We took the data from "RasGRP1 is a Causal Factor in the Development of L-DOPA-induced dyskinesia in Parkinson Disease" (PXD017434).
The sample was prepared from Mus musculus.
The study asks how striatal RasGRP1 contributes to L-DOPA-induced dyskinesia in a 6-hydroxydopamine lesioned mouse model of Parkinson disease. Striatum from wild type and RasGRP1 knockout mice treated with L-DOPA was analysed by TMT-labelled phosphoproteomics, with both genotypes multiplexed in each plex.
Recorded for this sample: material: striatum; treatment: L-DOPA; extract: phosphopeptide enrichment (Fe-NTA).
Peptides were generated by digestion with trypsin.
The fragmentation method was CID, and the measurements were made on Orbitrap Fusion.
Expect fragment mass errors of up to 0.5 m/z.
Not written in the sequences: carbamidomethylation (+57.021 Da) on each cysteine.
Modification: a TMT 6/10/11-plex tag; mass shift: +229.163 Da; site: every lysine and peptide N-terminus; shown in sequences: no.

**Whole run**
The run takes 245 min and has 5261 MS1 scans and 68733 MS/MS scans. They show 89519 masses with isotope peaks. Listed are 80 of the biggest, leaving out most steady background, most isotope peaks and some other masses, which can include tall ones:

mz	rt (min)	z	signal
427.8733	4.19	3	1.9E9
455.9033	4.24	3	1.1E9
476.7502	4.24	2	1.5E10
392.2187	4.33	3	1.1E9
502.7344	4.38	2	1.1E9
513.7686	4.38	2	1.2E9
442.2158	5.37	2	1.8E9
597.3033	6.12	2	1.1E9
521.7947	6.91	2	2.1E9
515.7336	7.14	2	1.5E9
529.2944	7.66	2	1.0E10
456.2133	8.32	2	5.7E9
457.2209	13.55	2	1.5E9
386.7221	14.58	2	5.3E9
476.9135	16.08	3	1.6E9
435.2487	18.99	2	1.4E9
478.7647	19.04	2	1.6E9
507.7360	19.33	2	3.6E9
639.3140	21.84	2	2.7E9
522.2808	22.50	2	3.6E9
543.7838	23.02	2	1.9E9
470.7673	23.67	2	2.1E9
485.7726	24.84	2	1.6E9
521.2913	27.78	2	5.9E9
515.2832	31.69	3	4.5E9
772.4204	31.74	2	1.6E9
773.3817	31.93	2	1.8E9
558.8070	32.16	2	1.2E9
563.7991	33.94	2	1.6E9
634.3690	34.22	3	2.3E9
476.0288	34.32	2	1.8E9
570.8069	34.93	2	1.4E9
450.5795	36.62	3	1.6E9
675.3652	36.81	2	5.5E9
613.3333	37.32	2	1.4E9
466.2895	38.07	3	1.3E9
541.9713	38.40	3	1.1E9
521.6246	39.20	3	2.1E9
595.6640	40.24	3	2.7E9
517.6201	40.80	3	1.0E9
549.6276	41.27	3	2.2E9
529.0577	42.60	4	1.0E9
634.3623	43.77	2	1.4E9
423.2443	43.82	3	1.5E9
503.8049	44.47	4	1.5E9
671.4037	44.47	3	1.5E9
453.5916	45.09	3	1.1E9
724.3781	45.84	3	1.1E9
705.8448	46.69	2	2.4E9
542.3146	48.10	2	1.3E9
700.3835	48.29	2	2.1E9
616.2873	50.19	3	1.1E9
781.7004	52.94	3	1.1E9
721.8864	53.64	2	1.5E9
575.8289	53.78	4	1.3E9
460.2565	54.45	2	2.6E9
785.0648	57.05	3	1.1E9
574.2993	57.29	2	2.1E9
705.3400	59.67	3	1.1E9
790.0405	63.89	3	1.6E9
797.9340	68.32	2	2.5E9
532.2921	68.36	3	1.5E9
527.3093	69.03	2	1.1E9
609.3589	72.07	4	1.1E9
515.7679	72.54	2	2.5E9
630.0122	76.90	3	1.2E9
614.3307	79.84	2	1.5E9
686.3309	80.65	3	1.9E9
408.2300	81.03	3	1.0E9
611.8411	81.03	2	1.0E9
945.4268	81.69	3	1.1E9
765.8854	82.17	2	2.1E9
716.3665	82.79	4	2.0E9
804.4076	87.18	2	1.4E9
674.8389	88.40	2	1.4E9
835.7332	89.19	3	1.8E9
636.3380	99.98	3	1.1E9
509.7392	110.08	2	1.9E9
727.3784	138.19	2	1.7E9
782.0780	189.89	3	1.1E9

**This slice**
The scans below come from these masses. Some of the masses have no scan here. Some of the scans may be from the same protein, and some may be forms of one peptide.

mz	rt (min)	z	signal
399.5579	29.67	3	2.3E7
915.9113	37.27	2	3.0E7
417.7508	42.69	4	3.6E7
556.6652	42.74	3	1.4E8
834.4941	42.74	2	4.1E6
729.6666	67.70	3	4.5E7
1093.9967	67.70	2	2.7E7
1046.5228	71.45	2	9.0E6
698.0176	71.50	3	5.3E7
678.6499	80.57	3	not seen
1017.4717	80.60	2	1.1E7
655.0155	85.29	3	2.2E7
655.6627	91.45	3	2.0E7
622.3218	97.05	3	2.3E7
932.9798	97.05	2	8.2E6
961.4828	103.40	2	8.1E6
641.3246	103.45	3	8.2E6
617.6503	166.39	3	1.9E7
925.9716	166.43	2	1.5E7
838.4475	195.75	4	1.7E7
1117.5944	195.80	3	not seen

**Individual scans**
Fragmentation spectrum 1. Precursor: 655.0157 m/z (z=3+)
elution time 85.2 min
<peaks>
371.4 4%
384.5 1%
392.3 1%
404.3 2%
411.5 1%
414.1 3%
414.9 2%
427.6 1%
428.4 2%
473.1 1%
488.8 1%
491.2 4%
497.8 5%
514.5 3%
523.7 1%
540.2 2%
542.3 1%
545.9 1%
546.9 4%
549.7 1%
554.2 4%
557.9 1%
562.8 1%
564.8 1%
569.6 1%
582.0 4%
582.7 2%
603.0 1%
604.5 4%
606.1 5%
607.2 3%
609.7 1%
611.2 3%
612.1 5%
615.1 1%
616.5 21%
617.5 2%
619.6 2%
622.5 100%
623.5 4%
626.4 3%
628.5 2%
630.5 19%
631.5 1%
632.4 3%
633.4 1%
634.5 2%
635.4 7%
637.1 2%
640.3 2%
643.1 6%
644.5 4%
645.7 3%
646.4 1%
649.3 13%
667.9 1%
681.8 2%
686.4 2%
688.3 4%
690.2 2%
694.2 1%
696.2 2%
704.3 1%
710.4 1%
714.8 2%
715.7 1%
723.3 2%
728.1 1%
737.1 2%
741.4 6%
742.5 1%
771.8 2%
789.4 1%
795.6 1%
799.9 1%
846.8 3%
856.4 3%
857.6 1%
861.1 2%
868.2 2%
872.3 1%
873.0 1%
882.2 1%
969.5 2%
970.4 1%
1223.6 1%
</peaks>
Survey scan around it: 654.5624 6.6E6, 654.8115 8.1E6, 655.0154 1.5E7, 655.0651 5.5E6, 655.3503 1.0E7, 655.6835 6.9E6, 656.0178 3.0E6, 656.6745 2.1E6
Peak identities:
491.2  y4
604.5  y5
741.4  y6
371.4  y6^2
856.4  y7
969.5  y8
497.8  b7^2
723.3  y6-H2O
622.5  parent-H3PO4^3
649.3  parent-H2O^3
742.5  y6 iso1
857.6  y7 iso1
970.4  y8 iso1
Match: RGSGT(ph)LLLDHISQTR (prob. 50%); alternatively RGS(ph)GTLLLDHISQTR (prob. 45%)
Source protein: Ankyrin repeat domain 34A (Ankrd34a, B2RW11)

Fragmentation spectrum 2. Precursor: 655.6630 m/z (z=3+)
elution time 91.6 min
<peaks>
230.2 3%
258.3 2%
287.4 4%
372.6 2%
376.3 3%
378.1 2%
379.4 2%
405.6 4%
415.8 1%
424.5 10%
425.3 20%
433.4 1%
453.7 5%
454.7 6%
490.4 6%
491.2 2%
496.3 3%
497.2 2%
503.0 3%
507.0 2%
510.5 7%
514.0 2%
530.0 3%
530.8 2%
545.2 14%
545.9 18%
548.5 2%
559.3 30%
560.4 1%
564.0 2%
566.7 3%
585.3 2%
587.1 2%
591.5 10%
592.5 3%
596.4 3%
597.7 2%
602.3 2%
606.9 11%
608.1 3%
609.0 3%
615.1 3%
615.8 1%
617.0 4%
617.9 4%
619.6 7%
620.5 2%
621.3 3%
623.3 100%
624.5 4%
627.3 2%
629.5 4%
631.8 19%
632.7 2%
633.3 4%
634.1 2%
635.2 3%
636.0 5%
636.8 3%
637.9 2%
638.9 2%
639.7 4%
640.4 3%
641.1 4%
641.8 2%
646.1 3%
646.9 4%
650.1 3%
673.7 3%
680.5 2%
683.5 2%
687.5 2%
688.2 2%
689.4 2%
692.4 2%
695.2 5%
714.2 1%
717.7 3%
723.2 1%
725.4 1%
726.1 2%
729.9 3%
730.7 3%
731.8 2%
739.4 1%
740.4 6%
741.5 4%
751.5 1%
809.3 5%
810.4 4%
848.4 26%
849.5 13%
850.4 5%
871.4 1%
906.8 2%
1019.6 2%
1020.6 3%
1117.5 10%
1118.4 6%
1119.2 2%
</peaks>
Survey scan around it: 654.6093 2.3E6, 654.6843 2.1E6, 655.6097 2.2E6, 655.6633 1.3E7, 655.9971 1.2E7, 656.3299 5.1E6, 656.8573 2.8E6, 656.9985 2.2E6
Peak identities:
591.5  y4
848.4  y6
424.5  y6^2
530.0  y8^2
740.4  b4
1117.5  b7
559.3  b7^2
453.7  b6-H3PO4^2
1019.6  b7-H3PO4
510.5  b7-H3PO4^2
623.3  parent-H3PO4^3
592.5  y4 iso1
849.5  y6 iso1
1118.4  b7 iso1
Match: EMLHS(ph)PLPCTGGK (prob. 99%)
Source protein: NAD(+) hydrolase SARM1 (Sarm1, Q6PDS3)

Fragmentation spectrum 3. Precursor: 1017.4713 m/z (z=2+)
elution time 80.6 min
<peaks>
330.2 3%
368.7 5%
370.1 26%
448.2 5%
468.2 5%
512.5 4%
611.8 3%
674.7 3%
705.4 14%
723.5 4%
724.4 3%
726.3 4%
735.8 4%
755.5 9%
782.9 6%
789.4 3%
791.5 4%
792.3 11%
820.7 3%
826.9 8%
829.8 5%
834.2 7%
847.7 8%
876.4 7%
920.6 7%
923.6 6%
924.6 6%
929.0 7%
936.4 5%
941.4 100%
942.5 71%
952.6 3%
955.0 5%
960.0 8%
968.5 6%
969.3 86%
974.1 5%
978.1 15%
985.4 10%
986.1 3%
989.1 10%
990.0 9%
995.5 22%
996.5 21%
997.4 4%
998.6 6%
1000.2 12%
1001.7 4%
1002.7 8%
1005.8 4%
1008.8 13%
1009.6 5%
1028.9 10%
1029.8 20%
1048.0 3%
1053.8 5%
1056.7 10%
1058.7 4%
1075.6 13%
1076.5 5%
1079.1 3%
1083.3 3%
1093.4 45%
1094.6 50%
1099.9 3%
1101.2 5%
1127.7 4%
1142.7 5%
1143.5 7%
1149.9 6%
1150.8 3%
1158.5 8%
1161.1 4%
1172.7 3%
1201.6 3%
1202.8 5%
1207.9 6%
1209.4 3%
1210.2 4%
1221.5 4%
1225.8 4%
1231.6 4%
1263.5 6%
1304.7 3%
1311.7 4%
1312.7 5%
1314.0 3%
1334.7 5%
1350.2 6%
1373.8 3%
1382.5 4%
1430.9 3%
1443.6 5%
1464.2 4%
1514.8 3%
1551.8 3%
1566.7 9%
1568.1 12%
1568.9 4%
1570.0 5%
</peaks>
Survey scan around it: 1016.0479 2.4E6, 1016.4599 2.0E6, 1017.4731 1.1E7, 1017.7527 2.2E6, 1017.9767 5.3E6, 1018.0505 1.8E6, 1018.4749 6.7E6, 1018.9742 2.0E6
Peak identities:
448.2  y4
941.4  y9
1566.7  y16
468.2  b2
1093.4  b9
370.1  b2-H3PO4
705.4  b5-H2O
792.3  b6-H2O
995.5  b9-H3PO4
1075.6  b9-H2O
1008.8  parent-H2O^2
942.5  y9 iso1
1076.5  b9-H2O iso1
Match: AS(ph)PSASPADPGLPEGSER (prob. 98%)
Source protein: Regulator of G-protein signaling 20 (Rgs20, Q9QZB1)

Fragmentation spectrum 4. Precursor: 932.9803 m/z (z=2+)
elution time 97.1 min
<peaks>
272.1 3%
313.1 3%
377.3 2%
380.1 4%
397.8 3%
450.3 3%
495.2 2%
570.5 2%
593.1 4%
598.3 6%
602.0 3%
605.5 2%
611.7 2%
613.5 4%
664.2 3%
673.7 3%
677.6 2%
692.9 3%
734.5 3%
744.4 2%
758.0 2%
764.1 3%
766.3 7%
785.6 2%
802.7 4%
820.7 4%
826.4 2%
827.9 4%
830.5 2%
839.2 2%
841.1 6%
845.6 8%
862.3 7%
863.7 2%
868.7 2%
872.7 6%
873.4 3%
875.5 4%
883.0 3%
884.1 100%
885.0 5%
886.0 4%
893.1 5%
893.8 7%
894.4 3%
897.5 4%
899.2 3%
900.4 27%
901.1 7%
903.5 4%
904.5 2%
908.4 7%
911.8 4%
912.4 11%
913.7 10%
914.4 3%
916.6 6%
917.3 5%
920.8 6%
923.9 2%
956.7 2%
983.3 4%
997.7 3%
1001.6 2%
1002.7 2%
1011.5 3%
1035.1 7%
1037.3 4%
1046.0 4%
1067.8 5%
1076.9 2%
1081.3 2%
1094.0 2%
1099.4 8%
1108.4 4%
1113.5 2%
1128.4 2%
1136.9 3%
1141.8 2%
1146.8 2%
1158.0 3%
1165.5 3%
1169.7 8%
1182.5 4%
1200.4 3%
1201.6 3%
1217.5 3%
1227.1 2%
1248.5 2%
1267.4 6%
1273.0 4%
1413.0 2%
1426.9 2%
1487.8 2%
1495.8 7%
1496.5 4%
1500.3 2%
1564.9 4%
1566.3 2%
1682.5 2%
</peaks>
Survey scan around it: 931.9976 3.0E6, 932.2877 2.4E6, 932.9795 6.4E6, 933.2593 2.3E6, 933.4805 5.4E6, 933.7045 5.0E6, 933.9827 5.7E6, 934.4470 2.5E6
Peak identities:
272.1  y2
593.1  y5
664.2  y6
1099.4  y11
1267.4  y13
598.3  b4
766.3  b6
1201.6  b11
495.2  y5-H3PO4
1001.6  y11-H3PO4
1169.7  y13-H3PO4
380.1  b2-H2O
845.6  b7-H2O
1495.8  b15-H3PO4
884.1  parent-H3PO4^2
Match: APSLPAPPPSGAPGS(ph)PR (prob. 99%)
Source protein: Ankyrin repeat domain 34A (Ankrd34a, B2RW11)

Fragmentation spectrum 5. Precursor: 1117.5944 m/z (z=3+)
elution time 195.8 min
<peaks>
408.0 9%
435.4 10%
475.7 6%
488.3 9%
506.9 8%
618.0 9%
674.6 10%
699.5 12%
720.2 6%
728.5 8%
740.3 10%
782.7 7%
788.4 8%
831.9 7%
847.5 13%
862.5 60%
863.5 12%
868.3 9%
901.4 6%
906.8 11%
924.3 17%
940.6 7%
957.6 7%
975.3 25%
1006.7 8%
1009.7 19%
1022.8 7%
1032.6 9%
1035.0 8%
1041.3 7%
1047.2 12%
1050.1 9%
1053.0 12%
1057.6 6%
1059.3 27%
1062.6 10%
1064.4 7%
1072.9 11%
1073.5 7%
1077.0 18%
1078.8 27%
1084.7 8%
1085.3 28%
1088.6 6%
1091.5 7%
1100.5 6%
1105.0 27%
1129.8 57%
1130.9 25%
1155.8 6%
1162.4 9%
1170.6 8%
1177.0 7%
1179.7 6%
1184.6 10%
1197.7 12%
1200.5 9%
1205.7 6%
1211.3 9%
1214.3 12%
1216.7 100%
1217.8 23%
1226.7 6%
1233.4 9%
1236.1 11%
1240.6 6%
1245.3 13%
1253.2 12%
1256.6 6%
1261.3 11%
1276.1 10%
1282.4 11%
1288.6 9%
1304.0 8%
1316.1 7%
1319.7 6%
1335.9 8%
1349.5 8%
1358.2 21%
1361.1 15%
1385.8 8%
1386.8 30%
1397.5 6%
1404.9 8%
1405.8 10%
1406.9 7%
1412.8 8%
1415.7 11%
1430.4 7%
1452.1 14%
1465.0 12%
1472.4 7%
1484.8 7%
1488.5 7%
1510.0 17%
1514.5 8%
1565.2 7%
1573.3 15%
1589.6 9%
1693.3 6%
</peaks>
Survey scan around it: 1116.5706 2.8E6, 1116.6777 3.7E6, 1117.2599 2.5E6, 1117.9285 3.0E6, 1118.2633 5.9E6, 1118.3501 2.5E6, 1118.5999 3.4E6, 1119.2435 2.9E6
Peak identities:
862.5  y5
1032.6  y7
1129.8  y8
1404.9  b12
975.3  b17^2
1358.2  b25^2
1488.5  b27^2
1385.8  y11-NH3
847.5  b7-H3PO4
1205.7  b11-H3PO4
1009.7  b18-H2O^2
1062.6  b20-H3PO4^2
1236.1  b23-H2O^2
1059.3  b19-H2O^2 or y18-H2O^2
1216.7  y9 or b10
1085.3  parent-H3PO4^3
863.5  y5 iso1
1130.9  y8 iso1
Match: VSAS(ph)PPPVTASTPAQFTSVSPAVPEFLK (prob. 60%); alternatively VS(ph)ASPPPVTASTPAQFTSVSPAVPEFLK (prob. 10%); alternatively VSASPPPVTAST(ph)PAQFTSVSPAVPEFLK (prob. 10%)
Source protein: Myocardin-related transcription factor B (Mrtfb, P59759), if the peptide is right

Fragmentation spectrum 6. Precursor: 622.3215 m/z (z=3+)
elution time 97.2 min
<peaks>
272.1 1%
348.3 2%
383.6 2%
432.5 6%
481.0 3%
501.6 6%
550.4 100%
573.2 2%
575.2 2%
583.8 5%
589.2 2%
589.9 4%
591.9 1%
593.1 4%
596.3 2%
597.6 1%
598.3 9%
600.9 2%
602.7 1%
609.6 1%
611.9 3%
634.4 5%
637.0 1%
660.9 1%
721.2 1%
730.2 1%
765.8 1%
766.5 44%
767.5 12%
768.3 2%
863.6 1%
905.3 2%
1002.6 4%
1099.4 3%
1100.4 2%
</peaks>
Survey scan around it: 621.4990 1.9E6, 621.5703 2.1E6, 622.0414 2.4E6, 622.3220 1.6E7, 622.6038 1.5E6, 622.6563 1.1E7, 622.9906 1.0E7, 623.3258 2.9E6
Same neutral mass as scan 4, at another charge and at about the same time. Recurring here: scan 4's b4, b6, y5 and y11.
Peak identities:
593.1  y5
905.3  y9
1002.6  y10
1099.4  y11
550.4  y11^2
634.4  y13^2
598.3  b4
766.5  b6
481.0  b8^2
575.2  y5-H2O
589.9  parent-H3PO4^3
767.5  b6 iso1
1100.4  y11 iso1
Match: APSLPAPPPSGAPGS(ph)PR (prob. 90%)
Source protein: Ankyrin repeat domain 34A (Ankrd34a, B2RW11)

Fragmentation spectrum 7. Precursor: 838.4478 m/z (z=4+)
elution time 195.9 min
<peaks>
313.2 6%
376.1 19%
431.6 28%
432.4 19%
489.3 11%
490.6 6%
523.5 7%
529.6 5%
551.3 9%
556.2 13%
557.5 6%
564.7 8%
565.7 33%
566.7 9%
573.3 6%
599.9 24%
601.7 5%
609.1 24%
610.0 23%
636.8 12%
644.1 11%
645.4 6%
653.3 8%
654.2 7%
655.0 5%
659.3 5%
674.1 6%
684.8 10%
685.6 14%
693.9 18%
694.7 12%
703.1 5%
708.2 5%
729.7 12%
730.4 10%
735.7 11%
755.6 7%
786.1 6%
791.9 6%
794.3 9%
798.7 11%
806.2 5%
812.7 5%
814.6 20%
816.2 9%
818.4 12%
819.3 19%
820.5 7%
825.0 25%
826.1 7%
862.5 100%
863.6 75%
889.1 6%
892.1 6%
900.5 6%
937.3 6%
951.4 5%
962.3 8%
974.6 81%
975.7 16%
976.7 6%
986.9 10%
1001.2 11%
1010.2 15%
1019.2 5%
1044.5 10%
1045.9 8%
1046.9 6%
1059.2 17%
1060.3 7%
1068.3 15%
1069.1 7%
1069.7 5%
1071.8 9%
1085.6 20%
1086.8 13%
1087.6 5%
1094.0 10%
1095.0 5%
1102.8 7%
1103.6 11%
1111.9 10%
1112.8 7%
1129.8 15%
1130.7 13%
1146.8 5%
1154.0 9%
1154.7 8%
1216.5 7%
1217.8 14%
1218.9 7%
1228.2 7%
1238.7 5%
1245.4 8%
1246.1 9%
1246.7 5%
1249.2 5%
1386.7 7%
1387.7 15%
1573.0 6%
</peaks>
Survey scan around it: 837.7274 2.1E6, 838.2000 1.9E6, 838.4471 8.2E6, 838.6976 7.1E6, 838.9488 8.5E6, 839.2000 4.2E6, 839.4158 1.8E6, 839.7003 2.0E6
Peak identities:
489.3  y2
862.5  y5
1129.8  y8
565.7  y8^2
1103.6  y19^2
1154.0  y20^2
1044.5  b8
556.2  b4-H3PO4
653.3  b5-H3PO4
1386.7  b12-H2O
1146.8  b22-H3PO4^2
609.1  y9^2 or b10^2
1059.2  b19-H2O^2 or y18-H2O^2
1068.3  y18^2 or b19^2
1130.7  y8 iso1
Match: VSAS(ph)PPPVTASTPAQFTSVSPAVPEFLK (prob. 70%); alternatively VS(ph)ASPPPVTASTPAQFTSVSPAVPEFLK (prob. 15%)
Source protein: Myocardin-related transcription factor B (Mrtfb, P59759)

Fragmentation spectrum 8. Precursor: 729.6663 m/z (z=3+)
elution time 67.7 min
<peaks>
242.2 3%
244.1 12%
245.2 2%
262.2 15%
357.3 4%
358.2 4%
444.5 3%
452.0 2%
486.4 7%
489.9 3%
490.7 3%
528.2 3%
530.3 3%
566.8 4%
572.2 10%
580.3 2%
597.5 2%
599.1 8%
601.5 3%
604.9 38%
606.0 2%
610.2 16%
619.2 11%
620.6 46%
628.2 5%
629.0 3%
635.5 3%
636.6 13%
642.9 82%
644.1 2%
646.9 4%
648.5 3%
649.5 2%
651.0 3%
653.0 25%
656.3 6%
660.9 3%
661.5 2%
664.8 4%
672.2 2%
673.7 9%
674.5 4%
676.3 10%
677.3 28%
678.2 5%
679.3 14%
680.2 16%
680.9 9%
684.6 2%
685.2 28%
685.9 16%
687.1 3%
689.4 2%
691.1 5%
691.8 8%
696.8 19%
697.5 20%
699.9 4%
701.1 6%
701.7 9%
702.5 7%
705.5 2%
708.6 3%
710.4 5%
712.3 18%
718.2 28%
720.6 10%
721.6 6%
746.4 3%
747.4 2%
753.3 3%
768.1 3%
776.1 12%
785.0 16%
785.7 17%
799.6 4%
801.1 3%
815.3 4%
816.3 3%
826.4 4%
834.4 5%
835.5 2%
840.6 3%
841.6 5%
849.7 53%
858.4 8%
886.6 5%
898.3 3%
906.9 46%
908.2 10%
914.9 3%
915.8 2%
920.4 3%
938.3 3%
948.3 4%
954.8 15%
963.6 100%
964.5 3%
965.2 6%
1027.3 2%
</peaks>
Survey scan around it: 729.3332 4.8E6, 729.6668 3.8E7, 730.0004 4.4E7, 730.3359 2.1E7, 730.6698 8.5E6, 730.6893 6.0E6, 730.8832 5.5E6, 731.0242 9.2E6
Peak identities:
262.2  y2
619.2  y5
834.4  y7
948.3  y8
701.7  y10^2
785.7  y11^2
620.6  b7^2
677.3  b8^2
785.0  b10^2
849.7  b11^2
906.9  b12^2
963.6  b13^2
244.1  y2-H2O
776.1  b10-H2O^2
835.5  y7 iso1
Match: GTDDS(ph)PKNSQEDLQD (prob. 90%); alternatively GT(ph)DDSPKNSQEDLQD (prob. 10%)
Source protein: Transcription elongation factor A protein-like 3 (Tceal3, Q8R0A5) (or a close relative)

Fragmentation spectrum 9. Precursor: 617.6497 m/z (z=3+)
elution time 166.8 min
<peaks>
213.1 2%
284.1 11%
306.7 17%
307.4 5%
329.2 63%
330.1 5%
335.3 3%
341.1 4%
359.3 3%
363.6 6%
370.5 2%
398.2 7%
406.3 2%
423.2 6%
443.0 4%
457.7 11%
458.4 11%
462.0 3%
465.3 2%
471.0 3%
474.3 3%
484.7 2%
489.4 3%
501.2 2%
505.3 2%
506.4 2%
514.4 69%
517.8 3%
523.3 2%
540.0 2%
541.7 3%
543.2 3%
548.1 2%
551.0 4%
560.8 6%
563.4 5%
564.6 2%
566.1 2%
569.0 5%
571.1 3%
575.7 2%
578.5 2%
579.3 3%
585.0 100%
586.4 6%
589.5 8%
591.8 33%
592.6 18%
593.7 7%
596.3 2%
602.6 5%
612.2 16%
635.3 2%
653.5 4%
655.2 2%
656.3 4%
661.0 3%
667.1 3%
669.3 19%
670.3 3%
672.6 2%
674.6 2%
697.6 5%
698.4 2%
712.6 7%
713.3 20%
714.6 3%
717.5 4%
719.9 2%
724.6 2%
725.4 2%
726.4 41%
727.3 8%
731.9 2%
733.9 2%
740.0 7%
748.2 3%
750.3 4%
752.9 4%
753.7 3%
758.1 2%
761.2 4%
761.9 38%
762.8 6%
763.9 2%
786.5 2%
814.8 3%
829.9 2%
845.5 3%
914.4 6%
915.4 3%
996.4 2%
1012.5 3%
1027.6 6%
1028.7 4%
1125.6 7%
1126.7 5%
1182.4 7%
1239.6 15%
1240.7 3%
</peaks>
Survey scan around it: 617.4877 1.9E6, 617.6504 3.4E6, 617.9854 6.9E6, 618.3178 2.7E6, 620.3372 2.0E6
Peak identities:
329.2  y3
458.4  y4
612.2  y6
306.7  y6^2
669.3  y7
726.4  y8
717.5  b5
845.5  b6
1012.5  b7
1125.6  b8
591.8  b9^2
1239.6  b10
761.9  b13^2
1027.6  b8-H3PO4
514.4  b8-H3PO4^2
713.3  b13-H3PO4^2
585.0  parent-H3PO4^3
670.3  y7 iso1
727.3  y8 iso1
1028.7  b8-H3PO4 iso1
1126.7  b8 iso1
Match: LLGGFQS(ph)LGGPGEPGR (prob. 99%)
Source protein: Ankyrin repeat domain 34A (Ankrd34a, B2RW11)

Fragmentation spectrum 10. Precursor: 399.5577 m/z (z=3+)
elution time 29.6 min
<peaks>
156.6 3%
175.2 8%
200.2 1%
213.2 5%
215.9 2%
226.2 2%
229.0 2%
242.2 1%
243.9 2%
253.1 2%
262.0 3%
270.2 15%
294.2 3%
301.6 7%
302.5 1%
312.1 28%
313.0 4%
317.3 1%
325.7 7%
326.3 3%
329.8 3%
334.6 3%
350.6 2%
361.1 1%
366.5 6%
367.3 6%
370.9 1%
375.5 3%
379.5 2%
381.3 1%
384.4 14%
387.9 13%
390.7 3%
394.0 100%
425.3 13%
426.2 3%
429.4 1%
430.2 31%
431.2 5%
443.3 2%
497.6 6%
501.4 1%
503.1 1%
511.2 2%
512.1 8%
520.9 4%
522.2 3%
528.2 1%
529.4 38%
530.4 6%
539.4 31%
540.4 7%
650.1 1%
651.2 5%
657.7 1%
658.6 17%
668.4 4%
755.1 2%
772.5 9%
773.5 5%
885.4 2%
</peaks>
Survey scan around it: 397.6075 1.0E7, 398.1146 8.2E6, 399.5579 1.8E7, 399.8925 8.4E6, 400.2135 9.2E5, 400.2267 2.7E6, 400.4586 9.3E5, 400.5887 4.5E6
Peak identities:
175.2  y1
312.1  y2
156.6  y2^2
425.3  y3
213.2  y3^2
539.4  y4
270.2  y4^2
668.4  y5
384.4  y6^2
430.2  b2
529.4  b3
658.6  b4
329.8  b4^2
772.5  b5
885.4  b6
512.1  b7^2
294.2  y2-H2O
426.2  y3 iso1
431.2  b2 iso1
530.4  b3 iso1
540.4  y4 iso1
773.5  b5 iso1
Match: AEVENLHR (prob. 99%)
Source protein: Myelin-oligodendrocyte glycoprotein (Mog, Q61885)

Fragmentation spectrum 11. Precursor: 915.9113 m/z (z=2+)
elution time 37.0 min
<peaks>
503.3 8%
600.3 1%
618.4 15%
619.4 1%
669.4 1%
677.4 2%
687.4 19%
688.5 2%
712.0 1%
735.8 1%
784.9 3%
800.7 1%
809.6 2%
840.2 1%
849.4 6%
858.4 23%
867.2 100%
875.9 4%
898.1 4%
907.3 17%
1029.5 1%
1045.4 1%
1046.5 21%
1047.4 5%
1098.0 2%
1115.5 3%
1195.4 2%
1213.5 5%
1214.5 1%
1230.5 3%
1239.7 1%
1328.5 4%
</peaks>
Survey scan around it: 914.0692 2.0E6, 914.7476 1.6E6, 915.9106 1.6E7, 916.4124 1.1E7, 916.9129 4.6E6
Against scan 8, the neutral mass is about 356.17 Da lighter. Recurring here: scan 8's b8^2, b10^2 and b11^2.
Peak identities:
1046.5  y7
1213.5  y8
1328.5  y9
503.3  b3
618.4  b4
1239.7  b7
677.4  b8^2
784.9  b10^2
849.4  b11^2
1115.5  y8-H3PO4
1230.5  y9-H3PO4
600.3  b4-H2O
687.4  b5-H3PO4
867.2  parent-H3PO4^2
619.4  b4 iso1
688.5  b5-H3PO4 iso1
1047.4  y7 iso1
1214.5  y8 iso1
Match: GTDDS(ph)PKNSQED (prob. 98%)
Source protein: Transcription elongation factor A protein-like 3 (Tceal3, Q8R0A5) (or a close relative)

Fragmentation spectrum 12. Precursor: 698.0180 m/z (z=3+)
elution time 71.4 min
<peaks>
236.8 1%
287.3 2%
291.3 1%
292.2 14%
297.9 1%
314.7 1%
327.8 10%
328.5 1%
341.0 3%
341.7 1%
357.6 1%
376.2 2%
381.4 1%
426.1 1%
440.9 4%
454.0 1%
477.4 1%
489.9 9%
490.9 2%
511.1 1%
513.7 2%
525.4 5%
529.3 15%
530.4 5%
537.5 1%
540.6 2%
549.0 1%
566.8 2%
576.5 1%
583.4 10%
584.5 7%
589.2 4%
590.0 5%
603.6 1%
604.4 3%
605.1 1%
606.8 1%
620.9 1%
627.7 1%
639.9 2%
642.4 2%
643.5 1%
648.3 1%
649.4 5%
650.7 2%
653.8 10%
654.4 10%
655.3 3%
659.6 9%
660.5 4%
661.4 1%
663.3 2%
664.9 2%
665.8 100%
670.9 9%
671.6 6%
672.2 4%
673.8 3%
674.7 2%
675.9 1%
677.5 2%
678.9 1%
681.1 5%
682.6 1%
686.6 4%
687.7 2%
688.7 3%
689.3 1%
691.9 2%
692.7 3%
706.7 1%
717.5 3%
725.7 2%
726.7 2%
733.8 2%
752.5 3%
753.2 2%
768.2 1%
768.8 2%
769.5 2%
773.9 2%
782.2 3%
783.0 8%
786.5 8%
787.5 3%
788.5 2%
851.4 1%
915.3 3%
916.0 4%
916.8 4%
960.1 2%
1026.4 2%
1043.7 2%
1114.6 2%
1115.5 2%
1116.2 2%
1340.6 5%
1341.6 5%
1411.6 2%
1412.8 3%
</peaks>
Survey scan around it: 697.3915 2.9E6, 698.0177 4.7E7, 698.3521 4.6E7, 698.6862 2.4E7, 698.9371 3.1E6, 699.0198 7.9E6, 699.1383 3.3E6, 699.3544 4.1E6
Peak identities:
529.3  y5
642.4  y6
786.5  y8
915.3  y9
1340.6  y13
670.9  y13^2
1411.6  y14
752.5  b4
489.9  b6^2
589.2  b8^2
653.8  b9^2
583.4  b3-H3PO4
663.3  b3-H2O
292.2  b3-H3PO4^2
327.8  b4-H3PO4^2
376.2  b5-H3PO4^2
440.9  b6-H3PO4^2
665.8  parent-H3PO4^3
530.4  y5 iso1
787.5  y8 iso1
Match: RNT(ph)APEAQESGLPSGLR (prob. 99%)
Source protein: Ankyrin repeat domain 34A (Ankrd34a, B2RW11)

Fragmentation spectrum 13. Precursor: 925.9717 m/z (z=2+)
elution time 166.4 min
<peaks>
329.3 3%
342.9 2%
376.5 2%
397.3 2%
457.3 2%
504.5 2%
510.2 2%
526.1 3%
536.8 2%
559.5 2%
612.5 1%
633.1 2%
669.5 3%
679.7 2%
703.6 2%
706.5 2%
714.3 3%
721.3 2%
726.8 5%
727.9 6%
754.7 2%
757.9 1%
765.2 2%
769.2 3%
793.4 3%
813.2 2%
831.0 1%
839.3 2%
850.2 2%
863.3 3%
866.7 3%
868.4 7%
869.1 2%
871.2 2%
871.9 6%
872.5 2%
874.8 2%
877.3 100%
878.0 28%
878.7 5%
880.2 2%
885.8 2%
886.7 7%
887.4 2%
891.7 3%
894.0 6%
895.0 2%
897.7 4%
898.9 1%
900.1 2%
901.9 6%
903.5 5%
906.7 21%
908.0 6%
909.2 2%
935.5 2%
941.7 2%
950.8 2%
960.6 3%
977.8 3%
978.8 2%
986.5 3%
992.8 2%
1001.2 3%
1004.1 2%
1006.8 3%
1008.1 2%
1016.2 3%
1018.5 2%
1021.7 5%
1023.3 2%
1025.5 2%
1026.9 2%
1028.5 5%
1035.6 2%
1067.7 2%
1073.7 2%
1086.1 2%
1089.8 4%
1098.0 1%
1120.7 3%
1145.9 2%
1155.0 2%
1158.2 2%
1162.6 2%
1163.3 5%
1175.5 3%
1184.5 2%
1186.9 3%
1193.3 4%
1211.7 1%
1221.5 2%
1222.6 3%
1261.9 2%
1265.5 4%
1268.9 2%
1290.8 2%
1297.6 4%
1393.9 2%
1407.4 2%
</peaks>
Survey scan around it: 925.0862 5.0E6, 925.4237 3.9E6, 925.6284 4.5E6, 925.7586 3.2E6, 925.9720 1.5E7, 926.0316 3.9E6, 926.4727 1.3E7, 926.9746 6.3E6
Peak identities:
329.3  y3
669.5  y7
839.3  y9
1297.6  y14-H3PO4
1222.6  b10-NH3
877.3  parent-H3PO4^2
Match: LLGGFQS(ph)LGGPGEPGR (prob. 98%)
Source protein: Ankyrin repeat domain 34A (Ankrd34a, B2RW11)

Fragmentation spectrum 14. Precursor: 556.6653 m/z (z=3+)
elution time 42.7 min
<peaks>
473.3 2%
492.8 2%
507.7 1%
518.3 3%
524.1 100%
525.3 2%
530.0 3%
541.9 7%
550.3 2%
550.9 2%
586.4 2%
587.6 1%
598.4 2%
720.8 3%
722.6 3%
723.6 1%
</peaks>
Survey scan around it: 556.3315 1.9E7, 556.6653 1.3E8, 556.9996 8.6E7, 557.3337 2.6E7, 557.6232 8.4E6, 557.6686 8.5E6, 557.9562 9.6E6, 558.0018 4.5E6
Peak identities:
586.4  y3
530.0  y5^2
541.9  b5^2
524.1  parent-H3PO4^3
587.6  y3 iso1
Match: RGS(ph)KDLPK (prob. 90%)
Source protein: Microtubule cross-linking factor 3 (Mtcl3, Q6NZL0)

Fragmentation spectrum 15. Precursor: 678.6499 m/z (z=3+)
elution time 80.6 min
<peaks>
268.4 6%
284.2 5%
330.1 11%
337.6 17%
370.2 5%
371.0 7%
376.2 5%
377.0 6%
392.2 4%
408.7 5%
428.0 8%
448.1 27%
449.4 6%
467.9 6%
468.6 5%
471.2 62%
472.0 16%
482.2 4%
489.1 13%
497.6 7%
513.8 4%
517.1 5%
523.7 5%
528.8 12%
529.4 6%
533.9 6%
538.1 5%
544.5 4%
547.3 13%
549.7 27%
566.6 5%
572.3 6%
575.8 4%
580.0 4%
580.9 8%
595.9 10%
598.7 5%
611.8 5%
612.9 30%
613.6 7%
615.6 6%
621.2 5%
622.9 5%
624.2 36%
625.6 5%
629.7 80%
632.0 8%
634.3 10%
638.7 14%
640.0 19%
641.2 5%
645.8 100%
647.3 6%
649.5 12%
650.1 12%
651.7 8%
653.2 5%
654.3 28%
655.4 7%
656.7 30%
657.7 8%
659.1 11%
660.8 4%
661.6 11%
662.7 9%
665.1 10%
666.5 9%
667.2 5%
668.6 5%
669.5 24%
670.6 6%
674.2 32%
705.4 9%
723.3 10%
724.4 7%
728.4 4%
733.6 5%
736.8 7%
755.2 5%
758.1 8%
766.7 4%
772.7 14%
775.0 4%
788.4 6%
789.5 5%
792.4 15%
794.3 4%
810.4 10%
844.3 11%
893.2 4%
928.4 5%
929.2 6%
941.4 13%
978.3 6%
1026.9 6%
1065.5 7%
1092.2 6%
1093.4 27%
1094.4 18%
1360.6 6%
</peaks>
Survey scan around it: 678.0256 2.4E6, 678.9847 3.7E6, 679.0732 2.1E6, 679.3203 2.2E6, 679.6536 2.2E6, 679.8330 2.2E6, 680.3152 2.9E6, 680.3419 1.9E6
Same neutral mass as scan 3, at another charge and at about the same time. Shared peaks include that scan's b9, y4 and y9.
Peak identities:
448.1  y4
674.2  y6
337.6  y6^2
844.3  y8
941.4  y9
471.2  y9^2
528.8  y10^2
612.9  y12^2
656.7  y13^2
723.3  b5
810.4  b6
978.3  b8
1093.4  b9
595.9  b10^2
624.2  b11^2
1360.6  b12
370.2  b2-H3PO4
634.3  b4-H2O
792.4  b6-H2O
632.0  b12-H3PO4^2
645.8  parent-H3PO4^3
1094.4  b9 iso1
Match: AS(ph)PSASPADPGLPEGSER (prob. 80%); alternatively ASPSAS(ph)PADPGLPEGSER (prob. 5%)
Source protein: Regulator of G-protein signaling 20 (Rgs20, Q9QZB1)

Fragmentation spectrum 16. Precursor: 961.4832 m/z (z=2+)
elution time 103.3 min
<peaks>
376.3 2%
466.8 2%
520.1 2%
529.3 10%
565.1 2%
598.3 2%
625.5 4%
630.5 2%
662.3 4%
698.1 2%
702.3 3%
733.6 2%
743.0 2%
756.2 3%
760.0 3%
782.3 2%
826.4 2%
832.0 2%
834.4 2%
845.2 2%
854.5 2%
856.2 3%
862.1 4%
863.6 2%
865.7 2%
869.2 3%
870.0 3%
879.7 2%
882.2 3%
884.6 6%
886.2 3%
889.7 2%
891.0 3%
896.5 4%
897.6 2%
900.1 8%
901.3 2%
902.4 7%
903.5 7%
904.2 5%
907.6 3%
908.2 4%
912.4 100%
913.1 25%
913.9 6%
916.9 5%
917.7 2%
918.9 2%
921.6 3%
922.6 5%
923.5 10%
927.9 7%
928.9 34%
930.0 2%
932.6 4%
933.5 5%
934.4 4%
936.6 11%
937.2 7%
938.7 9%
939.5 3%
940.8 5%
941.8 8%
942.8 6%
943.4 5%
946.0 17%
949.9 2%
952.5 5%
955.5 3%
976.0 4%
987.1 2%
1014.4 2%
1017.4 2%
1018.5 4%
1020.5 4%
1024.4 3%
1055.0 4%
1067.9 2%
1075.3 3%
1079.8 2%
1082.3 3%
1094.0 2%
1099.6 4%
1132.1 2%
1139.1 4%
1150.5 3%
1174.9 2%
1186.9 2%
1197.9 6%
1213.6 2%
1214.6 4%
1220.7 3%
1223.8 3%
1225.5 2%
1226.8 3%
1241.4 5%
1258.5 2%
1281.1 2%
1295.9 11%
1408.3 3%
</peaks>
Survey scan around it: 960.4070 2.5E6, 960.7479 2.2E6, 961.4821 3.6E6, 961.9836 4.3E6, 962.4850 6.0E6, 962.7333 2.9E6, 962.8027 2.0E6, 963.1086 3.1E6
Peak identities:
529.3  y5
923.5  y9
1020.5  y10
1220.7  y12
702.3  b4
902.4  b6
1226.8  b10
598.3  y6-H3PO4
922.6  y10-H3PO4
884.6  b6-H2O
1295.9  b11-H3PO4
912.4  parent-H3PO4^2
Match: QSQESLPGAVS(ph)PLSGR (prob. 85%)
Source protein: Ankyrin repeat domain 34A (Ankrd34a, B2RW11)

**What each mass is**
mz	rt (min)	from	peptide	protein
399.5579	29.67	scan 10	AEVENLHR	Mog
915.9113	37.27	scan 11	GTDDS(ph)PKNSQED	Tceal3 (or a close relative)
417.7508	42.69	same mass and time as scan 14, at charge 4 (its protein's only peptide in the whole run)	RGS(ph)KDLPK	Mtcl3 (rests on one peptide)
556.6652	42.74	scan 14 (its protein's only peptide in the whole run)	RGS(ph)KDLPK	Mtcl3 (rests on one peptide)
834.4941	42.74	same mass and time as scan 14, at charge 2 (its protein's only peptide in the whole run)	RGS(ph)KDLPK	Mtcl3 (rests on one peptide)
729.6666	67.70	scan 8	GTDDS(ph)PKNSQEDLQD (site uncertain)	Tceal3 (or a close relative)
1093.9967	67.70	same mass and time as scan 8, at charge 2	GTDDS(ph)PKNSQEDLQD (site uncertain)	Tceal3 (or a close relative)
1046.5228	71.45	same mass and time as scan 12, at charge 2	RNT(ph)APEAQESGLPSGLR	Ankrd34a
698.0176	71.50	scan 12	RNT(ph)APEAQESGLPSGLR	Ankrd34a
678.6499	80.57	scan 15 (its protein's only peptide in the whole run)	AS(ph)PSASPADPGLPEGSER (site uncertain)	Rgs20 (rests on one peptide)
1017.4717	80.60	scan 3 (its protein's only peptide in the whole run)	AS(ph)PSASPADPGLPEGSER	Rgs20 (rests on one peptide)
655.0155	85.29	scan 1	RGSGT(ph)LLLDHISQTR (site uncertain)	Ankrd34a
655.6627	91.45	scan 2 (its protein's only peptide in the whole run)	EMLHS(ph)PLPCTGGK	Sarm1 (rests on one peptide)
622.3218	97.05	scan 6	APSLPAPPPSGAPGS(ph)PR	Ankrd34a
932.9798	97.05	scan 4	APSLPAPPPSGAPGS(ph)PR	Ankrd34a
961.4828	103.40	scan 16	QSQESLPGAVS(ph)PLSGR	Ankrd34a
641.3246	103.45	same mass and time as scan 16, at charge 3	QSQESLPGAVS(ph)PLSGR	Ankrd34a
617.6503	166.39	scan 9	LLGGFQS(ph)LGGPGEPGR	Ankrd34a
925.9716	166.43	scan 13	LLGGFQS(ph)LGGPGEPGR	Ankrd34a
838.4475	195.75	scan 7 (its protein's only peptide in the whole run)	VSAS(ph)PPPVTASTPAQFTSVSPAVPEFLK (site uncertain)	Mrtfb (rests on one peptide)
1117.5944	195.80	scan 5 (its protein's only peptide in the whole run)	VSAS(ph)PPPVTASTPAQFTSVSPAVPEFLK (uncertain)	Mrtfb, if the peptide is right (rests on one peptide)

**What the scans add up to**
- Scans 1, 4, 6, 9, 12, 13 and 16: 5 peptides of Ankyrin repeat domain 34A (Ankrd34a, B2RW11). These scans cover residues 313-329, 381-396, 406-420, 446-462 and 480-495 of its 495 residues.
- Scans 8 and 11: 2 peptides of Transcription elongation factor A protein-like 3 (Tceal3, Q8R0A5). These scans cover residues 116-130 of its 200 residues. Each could also come from a close relative.